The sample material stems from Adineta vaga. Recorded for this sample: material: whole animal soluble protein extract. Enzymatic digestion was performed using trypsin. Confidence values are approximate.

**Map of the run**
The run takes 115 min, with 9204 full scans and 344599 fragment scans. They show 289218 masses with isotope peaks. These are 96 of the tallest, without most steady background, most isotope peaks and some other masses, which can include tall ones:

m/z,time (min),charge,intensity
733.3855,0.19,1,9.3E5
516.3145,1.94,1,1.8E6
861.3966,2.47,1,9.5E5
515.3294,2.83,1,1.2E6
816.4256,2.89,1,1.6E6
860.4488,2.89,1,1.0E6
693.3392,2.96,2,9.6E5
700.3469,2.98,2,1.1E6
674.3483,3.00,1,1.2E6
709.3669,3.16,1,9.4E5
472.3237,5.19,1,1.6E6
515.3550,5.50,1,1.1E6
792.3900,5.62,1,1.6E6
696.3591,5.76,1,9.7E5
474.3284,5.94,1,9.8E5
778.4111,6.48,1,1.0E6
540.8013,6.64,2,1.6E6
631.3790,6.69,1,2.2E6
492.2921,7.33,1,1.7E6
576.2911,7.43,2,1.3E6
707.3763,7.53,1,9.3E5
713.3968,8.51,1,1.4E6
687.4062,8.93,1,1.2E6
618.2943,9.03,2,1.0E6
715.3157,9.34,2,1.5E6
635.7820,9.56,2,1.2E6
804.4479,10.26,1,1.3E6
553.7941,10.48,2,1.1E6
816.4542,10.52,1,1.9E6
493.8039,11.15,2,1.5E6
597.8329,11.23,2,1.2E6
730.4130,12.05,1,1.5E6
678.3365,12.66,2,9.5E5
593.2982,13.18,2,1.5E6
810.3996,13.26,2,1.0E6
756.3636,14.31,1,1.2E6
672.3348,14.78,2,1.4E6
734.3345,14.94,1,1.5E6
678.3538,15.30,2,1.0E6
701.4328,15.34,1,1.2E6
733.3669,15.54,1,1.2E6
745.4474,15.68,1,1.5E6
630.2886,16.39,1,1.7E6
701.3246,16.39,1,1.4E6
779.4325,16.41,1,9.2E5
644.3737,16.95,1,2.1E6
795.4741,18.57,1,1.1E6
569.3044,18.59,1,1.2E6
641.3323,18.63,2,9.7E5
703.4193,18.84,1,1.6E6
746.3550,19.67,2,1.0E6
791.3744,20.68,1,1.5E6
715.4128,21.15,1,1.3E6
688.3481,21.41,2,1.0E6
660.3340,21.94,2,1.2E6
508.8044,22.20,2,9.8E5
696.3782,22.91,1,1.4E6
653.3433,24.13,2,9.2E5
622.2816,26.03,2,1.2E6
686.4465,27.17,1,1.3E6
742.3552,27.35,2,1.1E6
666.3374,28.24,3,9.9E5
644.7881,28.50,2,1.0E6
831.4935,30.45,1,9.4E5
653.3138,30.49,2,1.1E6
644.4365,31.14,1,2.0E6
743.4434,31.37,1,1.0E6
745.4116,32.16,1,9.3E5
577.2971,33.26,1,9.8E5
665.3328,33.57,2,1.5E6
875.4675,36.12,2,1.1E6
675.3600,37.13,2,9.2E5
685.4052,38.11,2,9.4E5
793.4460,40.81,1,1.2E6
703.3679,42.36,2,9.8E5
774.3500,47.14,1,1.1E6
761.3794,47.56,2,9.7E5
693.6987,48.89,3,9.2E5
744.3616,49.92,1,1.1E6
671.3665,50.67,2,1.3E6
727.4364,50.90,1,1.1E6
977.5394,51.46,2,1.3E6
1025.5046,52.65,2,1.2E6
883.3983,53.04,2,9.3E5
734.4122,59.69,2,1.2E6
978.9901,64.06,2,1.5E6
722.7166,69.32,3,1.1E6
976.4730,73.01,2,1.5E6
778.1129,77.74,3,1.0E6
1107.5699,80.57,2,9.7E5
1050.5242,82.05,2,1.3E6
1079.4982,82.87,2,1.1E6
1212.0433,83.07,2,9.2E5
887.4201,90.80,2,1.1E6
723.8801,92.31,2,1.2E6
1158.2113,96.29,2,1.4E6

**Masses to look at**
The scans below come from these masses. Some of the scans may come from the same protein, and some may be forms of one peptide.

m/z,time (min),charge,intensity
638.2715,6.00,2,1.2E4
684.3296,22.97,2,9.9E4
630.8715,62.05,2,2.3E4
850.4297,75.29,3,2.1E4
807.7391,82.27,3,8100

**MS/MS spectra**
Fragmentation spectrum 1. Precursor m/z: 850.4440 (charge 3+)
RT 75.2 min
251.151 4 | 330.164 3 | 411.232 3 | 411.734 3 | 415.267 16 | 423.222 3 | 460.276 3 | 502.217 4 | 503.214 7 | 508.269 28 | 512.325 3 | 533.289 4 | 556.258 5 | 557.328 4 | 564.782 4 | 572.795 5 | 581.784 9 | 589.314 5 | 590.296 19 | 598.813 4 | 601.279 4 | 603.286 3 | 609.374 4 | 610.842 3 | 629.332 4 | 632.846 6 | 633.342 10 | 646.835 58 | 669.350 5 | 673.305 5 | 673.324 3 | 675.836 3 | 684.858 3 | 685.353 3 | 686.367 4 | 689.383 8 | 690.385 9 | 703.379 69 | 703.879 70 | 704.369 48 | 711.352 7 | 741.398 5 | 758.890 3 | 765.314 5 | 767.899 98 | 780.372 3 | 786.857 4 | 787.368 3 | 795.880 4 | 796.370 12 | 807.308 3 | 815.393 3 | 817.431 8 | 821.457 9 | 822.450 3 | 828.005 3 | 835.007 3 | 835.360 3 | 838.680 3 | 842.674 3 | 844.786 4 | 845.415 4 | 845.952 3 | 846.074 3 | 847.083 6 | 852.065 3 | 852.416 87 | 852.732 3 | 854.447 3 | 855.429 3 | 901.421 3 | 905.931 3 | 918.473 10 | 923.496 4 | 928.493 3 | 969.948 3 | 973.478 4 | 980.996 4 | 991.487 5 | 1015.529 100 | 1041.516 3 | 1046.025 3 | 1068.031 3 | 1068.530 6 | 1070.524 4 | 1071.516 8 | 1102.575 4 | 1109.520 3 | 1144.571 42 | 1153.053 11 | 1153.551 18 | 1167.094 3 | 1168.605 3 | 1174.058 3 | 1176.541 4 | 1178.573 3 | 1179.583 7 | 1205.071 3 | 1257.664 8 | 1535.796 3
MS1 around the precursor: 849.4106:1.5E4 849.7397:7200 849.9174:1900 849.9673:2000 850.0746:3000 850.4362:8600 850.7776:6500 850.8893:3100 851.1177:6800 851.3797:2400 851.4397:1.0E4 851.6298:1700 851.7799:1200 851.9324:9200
Putative IDs:
1. KGSK[Methyl]PPPDGWDLIEPTLDELE[Methyl]GK	40%
2. K[Methyl]GSKPPPDGWDLIEPTLDELE[Methyl]GK	40%
Positional isomers that this scan does not fully resolve.
What each peak is (top candidate): 460.276 -> y4 | 589.314 -> y5 | 817.431 -> y7 | 918.473 -> y8 | 1015.529 -> y9 | 508.269 -> y9²⁺ | 1144.571 -> y10 | 572.795 -> y10²⁺ | 1257.664 -> y11 | 629.332 -> y11²⁺ | 1068.031 -> y19²⁺ | 415.267 -> b4 | 512.325 -> b5 | 609.374 -> b6 | 821.457 -> b8 | 411.232 -> b8²⁺ | 1179.583 -> b11 | 590.296 -> b11²⁺ | 646.835 -> b12²⁺ | 703.379 -> b13²⁺ | 767.899 -> b14²⁺ | 923.496 -> b17²⁺ | 980.996 -> b18²⁺ | 330.164 -> y3-NH3 | 581.784 -> b11-NH3²⁺ | 758.890 -> b14-H2O²⁺ | 556.258 -> int(PTLDE) | 669.350 -> int(PTLDEL) | 411.734 -> b8²⁺ 13C | 703.879 -> b13²⁺ 13C | 1068.530 -> y19²⁺ 13C

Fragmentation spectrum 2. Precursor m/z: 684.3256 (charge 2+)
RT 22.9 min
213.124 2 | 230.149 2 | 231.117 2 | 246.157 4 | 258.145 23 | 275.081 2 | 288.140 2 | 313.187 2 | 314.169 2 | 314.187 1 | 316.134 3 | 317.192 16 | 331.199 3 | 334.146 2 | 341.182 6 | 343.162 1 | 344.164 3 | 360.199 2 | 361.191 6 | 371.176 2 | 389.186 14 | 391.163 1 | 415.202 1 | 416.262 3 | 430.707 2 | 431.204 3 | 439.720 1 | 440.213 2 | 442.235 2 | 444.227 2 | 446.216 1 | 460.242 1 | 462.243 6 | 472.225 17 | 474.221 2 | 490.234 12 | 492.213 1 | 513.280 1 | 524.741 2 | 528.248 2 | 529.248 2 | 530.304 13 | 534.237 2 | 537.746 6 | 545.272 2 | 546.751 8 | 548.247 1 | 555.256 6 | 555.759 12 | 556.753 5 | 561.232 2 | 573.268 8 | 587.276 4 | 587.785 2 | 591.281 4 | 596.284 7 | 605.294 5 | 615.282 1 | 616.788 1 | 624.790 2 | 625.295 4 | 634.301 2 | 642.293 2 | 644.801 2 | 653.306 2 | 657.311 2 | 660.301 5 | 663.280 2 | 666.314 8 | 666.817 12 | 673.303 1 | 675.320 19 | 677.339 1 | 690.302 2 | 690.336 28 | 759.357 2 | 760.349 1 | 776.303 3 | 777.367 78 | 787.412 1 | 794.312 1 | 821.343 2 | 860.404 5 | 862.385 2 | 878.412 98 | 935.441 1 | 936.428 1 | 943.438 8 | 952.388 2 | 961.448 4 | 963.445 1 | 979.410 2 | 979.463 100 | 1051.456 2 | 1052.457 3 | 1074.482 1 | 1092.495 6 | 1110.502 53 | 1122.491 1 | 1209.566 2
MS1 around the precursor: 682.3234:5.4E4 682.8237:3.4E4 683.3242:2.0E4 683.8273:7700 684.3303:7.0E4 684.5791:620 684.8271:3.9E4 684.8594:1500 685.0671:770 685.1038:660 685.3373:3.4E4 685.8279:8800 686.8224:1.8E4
Putative IDs:
1. TWTTTGAMNTQR	40%
What each peak is: 777.367 -> y7 | 878.412 -> y8 | 439.720 -> y8²⁺ | 979.463 -> y9 | 288.140 -> b2 | 389.186 -> b3 | 490.234 -> b4 | 591.281 -> b5 | 759.357 -> y7-H2O | 760.349 -> y7-NH3 | 860.404 -> y8-H2O | 430.707 -> y8-H2O²⁺ | 431.204 -> y8-NH3²⁺ | 961.448 -> y9-H2O | 624.790 -> y11-H2O²⁺ | 625.295 -> y11-NH3²⁺ | 371.176 -> b3-H2O | 472.225 -> b4-H2O | 573.268 -> b5-H2O | 361.191 -> a3 | 675.320 -> prec-H2O²⁺

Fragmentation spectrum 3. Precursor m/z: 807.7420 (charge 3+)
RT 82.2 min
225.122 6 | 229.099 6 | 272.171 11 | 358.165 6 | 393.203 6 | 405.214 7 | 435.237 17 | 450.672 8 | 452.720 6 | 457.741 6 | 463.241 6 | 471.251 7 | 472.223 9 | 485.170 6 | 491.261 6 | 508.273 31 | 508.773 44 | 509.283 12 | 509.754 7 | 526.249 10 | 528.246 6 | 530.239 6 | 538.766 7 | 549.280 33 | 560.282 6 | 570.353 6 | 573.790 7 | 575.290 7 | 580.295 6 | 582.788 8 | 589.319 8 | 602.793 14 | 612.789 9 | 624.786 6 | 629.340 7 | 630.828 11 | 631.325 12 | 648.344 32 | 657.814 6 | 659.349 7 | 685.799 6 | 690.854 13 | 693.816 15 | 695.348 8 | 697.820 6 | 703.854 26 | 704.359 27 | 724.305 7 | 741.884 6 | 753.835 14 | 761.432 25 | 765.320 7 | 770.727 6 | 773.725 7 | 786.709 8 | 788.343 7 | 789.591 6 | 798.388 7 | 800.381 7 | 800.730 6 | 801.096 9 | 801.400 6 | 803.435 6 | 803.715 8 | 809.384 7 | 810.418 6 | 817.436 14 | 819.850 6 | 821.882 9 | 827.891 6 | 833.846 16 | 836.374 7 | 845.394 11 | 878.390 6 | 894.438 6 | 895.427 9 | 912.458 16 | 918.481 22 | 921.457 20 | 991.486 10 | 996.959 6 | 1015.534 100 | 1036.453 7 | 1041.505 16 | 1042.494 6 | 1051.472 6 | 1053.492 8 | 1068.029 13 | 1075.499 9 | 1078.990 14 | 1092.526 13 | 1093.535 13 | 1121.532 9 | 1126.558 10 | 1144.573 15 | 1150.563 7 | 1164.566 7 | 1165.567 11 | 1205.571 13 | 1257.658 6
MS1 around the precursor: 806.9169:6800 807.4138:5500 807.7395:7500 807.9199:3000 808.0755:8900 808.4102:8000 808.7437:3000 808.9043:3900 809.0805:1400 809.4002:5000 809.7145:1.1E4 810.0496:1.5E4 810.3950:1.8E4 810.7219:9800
Putative IDs:
1. GSKPPPDGWD[Methyl]LIEPTLDELE[Methyl]GK	5%
2. GSKPPPD[Methyl]GWDLIEPTLDELE[Methyl]GK	5%
3. GSKPPPDGWD[Methyl]LIEPTLDE[Methyl]LEGK	5%
4. GSKPPPD[Methyl]GWDLIEPTLDE[Methyl]LEGK	5%
Positional isomers that this scan does not fully resolve.
What each peak is (top candidate): 589.319 -> y5 | 704.359 -> y6 | 817.436 -> y7 | 918.481 -> y8 | 1015.534 -> y9 | 508.273 -> y9²⁺ | 1144.573 -> y10 | 1257.658 -> y11 | 629.340 -> y11²⁺ | 1051.472 -> b10 | 526.249 -> b10²⁺ | 1164.566 -> b11 | 582.788 -> b11²⁺ | 703.854 -> b13²⁺ | 1126.558 -> y10-H2O | 741.884 -> y13-NH3²⁺ | 452.720 -> b9-H2O²⁺ | 573.790 -> b11-H2O²⁺ | 630.828 -> b12-NH3²⁺ | 695.348 -> b13-NH3²⁺ | 358.165 -> int(LDE) | 631.325 -> b12-NH3²⁺ 13C

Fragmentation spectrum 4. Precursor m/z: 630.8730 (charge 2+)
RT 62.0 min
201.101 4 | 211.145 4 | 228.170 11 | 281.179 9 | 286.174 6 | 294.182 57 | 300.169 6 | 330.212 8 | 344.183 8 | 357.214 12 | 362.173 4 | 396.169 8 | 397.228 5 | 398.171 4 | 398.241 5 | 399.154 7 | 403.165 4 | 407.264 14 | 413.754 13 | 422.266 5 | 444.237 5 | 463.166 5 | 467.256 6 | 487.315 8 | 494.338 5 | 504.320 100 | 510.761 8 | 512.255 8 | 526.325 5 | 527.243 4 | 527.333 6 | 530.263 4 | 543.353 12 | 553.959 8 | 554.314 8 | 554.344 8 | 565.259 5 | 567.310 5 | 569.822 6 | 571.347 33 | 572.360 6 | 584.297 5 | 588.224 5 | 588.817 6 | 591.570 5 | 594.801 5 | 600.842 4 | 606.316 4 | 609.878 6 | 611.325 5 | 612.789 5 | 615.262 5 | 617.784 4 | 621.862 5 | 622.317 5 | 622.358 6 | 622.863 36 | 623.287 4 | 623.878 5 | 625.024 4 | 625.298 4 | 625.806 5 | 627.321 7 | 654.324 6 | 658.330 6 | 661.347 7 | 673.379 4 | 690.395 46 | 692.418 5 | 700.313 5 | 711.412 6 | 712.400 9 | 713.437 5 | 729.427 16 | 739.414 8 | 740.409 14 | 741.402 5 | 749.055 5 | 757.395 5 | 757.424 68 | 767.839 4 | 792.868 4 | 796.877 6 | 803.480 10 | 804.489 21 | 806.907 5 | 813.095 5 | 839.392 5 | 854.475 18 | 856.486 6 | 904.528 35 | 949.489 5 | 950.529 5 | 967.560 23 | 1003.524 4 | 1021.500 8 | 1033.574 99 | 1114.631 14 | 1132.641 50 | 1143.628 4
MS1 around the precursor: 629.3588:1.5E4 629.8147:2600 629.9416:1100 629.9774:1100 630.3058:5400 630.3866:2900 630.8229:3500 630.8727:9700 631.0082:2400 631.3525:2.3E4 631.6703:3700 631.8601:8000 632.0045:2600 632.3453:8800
Putative IDs:
1. KVETLWPIFK	99%
What each peak is: 294.182 -> y2 | 407.264 -> y3 | 504.320 -> y4 | 690.395 -> y5 | 803.480 -> y6 | 904.528 -> y7 | 1033.574 -> y8 | 1132.641 -> y9 | 228.170 -> b2 | 357.214 -> b3 | 571.347 -> b5 | 286.174 -> b5²⁺ | 757.424 -> b6 | 854.475 -> b7 | 967.560 -> b8 | 1114.631 -> b9 | 673.379 -> y5-NH3 | 211.145 -> b2-NH3 | 554.314 -> b5-NH3 | 739.414 -> b6-H2O | 950.529 -> b8-NH3 | 543.353 -> a5 | 729.427 -> a6 | 621.862 -> prec-H2O²⁺ | 622.358 -> prec-NH3²⁺ | 300.169 -> int(LW) | 344.183 -> int(ETL) | 530.263 -> int(ETLW)

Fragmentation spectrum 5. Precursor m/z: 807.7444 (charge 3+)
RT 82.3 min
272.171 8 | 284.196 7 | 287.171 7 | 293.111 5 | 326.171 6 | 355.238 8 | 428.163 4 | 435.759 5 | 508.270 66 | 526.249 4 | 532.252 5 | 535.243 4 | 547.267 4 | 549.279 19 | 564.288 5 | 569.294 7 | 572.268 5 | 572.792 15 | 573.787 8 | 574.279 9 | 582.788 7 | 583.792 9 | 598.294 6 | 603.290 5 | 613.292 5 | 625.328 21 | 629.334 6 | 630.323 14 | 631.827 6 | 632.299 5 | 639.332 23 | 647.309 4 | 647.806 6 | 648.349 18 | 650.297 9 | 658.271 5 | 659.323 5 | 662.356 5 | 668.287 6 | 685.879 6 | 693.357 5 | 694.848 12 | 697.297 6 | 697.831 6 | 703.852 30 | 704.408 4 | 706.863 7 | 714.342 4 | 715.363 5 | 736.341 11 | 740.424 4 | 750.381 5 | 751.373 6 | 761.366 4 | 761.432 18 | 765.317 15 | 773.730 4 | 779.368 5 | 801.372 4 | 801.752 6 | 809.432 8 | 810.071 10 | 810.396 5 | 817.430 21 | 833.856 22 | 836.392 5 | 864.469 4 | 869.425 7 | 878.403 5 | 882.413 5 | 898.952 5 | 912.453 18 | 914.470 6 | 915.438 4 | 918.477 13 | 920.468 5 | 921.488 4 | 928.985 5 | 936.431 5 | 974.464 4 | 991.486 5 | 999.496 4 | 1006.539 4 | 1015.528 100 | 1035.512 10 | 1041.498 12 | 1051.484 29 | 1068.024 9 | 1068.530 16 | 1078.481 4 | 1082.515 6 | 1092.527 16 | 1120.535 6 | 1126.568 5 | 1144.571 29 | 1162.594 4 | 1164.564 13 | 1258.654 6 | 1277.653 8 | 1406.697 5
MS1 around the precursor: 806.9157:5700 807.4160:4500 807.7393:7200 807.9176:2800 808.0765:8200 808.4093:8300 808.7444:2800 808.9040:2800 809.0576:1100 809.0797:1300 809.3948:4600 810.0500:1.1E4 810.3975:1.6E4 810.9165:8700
Putative IDs: unassigned

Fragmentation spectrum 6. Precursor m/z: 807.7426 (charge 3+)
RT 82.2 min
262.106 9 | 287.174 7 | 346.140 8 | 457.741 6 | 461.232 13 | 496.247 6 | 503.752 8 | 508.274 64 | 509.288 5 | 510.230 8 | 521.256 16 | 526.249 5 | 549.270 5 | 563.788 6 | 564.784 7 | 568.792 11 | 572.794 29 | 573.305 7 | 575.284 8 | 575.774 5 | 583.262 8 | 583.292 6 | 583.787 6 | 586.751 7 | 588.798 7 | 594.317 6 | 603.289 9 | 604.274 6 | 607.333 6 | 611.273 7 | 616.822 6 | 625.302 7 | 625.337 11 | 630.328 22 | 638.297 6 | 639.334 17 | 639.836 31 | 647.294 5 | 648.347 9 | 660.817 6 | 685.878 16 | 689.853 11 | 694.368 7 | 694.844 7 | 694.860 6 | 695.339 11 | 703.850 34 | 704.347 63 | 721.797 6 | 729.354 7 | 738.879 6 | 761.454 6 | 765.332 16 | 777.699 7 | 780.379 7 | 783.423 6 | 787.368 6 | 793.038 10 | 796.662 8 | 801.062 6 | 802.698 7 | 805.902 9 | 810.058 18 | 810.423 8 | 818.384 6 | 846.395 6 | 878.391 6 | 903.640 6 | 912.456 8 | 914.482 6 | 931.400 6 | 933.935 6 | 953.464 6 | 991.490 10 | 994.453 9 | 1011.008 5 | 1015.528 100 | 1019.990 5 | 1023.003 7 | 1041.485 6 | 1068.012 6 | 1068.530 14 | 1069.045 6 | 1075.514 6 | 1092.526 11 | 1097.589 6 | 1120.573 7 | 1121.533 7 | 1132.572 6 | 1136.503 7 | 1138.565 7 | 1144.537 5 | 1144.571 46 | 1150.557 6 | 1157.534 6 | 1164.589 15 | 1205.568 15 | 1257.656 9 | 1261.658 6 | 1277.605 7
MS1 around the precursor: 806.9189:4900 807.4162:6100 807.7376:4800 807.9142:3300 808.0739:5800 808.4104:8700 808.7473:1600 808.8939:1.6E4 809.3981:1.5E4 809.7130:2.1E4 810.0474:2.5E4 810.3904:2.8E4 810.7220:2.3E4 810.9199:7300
Putative IDs: no confident match

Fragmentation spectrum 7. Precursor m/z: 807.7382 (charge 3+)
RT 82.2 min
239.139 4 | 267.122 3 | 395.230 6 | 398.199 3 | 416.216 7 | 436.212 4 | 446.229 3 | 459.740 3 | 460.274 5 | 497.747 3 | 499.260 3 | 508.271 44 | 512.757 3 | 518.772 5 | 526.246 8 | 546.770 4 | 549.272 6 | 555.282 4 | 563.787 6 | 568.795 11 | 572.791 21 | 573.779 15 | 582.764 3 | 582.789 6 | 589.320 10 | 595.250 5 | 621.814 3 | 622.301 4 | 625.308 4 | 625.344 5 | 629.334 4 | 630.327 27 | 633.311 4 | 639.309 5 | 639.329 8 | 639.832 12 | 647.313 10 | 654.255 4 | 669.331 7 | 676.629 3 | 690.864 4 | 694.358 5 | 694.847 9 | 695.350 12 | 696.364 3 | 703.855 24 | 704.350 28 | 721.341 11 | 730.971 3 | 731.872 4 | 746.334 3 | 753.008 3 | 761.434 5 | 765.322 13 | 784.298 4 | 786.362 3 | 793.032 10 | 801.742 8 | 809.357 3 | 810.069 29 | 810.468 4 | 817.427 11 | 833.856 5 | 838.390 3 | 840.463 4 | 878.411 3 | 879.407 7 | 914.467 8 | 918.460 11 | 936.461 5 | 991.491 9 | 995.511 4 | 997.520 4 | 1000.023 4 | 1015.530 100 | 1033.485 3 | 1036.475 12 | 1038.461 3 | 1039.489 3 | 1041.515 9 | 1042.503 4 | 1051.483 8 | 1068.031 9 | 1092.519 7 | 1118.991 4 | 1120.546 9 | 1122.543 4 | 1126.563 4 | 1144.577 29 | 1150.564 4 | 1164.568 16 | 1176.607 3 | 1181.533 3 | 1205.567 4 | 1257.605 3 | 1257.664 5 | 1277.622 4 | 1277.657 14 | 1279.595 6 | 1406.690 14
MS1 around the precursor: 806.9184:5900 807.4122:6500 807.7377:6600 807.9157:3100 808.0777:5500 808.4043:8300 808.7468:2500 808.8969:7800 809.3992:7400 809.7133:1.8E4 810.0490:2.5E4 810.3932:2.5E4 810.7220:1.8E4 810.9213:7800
Putative IDs:
1. GSK[Methyl]PPPDGWDLIEPTLDELE[Methyl]GK	40%
2. GSKPPPD[Methyl]GWDLIEPTLDELE[Methyl]GK	35%
Positional isomers that this scan does not fully resolve.
What each peak is (top candidate): 460.274 -> y4 | 589.320 -> y5 | 704.350 -> y6 | 817.427 -> y7 | 459.740 -> y8²⁺ | 1015.530 -> y9 | 508.271 -> y9²⁺ | 1144.577 -> y10 | 572.791 -> y10²⁺ | 1257.664 -> y11 | 629.334 -> y11²⁺ | 1068.031 -> y19²⁺ | 936.461 -> b9 | 1051.483 -> b10 | 526.246 -> b10²⁺ | 1164.568 -> b11 | 582.789 -> b11²⁺ | 1277.657 -> b12 | 639.329 -> b12²⁺ | 1406.690 -> b13 | 703.855 -> b13²⁺ | 997.520 -> y9-H2O | 499.260 -> y9-H2O²⁺ | 1126.563 -> y10-H2O | 563.787 -> y10-H2O²⁺ | 1033.485 -> b10-H2O | 573.779 -> b11-H2O²⁺ | 630.327 -> b12-H2O²⁺ | 694.847 -> b13-H2O²⁺ | 695.350 -> b13-NH3²⁺ | 801.742 -> prec-H2O³⁺ | 639.832 -> b12²⁺ 13C

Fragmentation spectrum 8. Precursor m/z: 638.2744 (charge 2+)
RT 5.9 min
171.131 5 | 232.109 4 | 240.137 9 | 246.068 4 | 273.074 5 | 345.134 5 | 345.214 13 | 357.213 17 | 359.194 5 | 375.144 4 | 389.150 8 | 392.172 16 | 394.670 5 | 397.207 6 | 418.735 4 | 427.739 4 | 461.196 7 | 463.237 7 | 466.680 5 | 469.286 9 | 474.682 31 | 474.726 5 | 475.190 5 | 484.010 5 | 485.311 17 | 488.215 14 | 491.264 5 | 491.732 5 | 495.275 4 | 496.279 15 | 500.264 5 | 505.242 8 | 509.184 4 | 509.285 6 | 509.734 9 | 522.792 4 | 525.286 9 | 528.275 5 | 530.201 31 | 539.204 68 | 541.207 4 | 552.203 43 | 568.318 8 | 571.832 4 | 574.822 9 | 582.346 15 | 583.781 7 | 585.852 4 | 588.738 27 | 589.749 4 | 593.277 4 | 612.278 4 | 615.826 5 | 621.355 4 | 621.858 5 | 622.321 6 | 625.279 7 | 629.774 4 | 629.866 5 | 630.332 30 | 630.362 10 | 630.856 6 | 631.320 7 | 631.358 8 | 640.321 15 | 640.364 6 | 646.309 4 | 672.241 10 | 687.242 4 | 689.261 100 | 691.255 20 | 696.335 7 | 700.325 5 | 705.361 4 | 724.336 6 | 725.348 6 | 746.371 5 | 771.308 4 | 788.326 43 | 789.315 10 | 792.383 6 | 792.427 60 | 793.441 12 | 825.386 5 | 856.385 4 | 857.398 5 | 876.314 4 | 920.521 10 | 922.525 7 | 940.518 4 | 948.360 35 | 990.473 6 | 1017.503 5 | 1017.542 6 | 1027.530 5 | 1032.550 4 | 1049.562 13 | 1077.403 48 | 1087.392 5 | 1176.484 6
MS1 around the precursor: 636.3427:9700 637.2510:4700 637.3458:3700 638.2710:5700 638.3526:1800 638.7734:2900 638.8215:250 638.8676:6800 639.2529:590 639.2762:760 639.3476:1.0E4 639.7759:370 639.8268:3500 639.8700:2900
Putative IDs:
1. VVEC[Carbamidomethyl]VHC[Carbamidomethyl]GC[Carbamidomethyl]R	99%
What each peak is: 392.172 -> y3 | 552.203 -> y4 | 689.261 -> y5 | 345.134 -> y5²⁺ | 788.326 -> y6 | 394.670 -> y6²⁺ | 948.360 -> y7 | 474.682 -> y7²⁺ | 1077.403 -> y8 | 539.204 -> y8²⁺ | 1176.484 -> y9 | 588.738 -> y9²⁺ | 488.215 -> b4 | 724.336 -> b6 | 375.144 -> y3-NH3 | 672.241 -> y5-NH3 | 771.308 -> y6-NH3 | 530.201 -> y8-H2O²⁺ | 389.150 -> int(VEC[Carbamidomethyl])
Probable co-eluting peptide: KVEKPQGSYIK [z=2] - 357.213 -> b3 | 485.311 -> b4 | 792.427 -> y7 | 920.521 -> y8 | 1017.542 -> b9 | 1049.562 -> y9

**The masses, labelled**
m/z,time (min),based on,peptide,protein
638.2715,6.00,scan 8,VVEC[Carbamidomethyl]VHC[Carbamidomethyl]GC[Carbamidomethyl]R,Protein BUD31 homolog (A0A813R0G6)
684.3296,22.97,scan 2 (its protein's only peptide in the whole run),TWTTTGAMNTQR (only a guess),"Kelch repeat-containing protein (A0A814KBJ1), if the peptide is right (rests on one peptide)"
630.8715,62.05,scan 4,KVETLWPIFK,Protein BUD31 homolog (A0A813R0G6)
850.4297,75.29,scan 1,KGSK[Methyl]PPPDGWDLIEPTLDELE[Methyl]GK (only a guess),"Protein BUD31 homolog (A0A813R0G6), if the peptide is right"
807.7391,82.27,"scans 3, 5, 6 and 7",GSK[Methyl]PPPDGWDLIEPTLDELE[Methyl]GK (only a guess),"Protein BUD31 homolog (A0A813R0G6), if the peptide is right"

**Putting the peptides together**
- Scans 4 and 8: 2 peptides of Protein BUD31 homolog (EDS130_LOCUS3488, A0A813R0G6, Adineta ricciae). These scans cover residues 54-63 and 143-152 of its 156 residues. Scans 1, 3 and 7 may belong here too.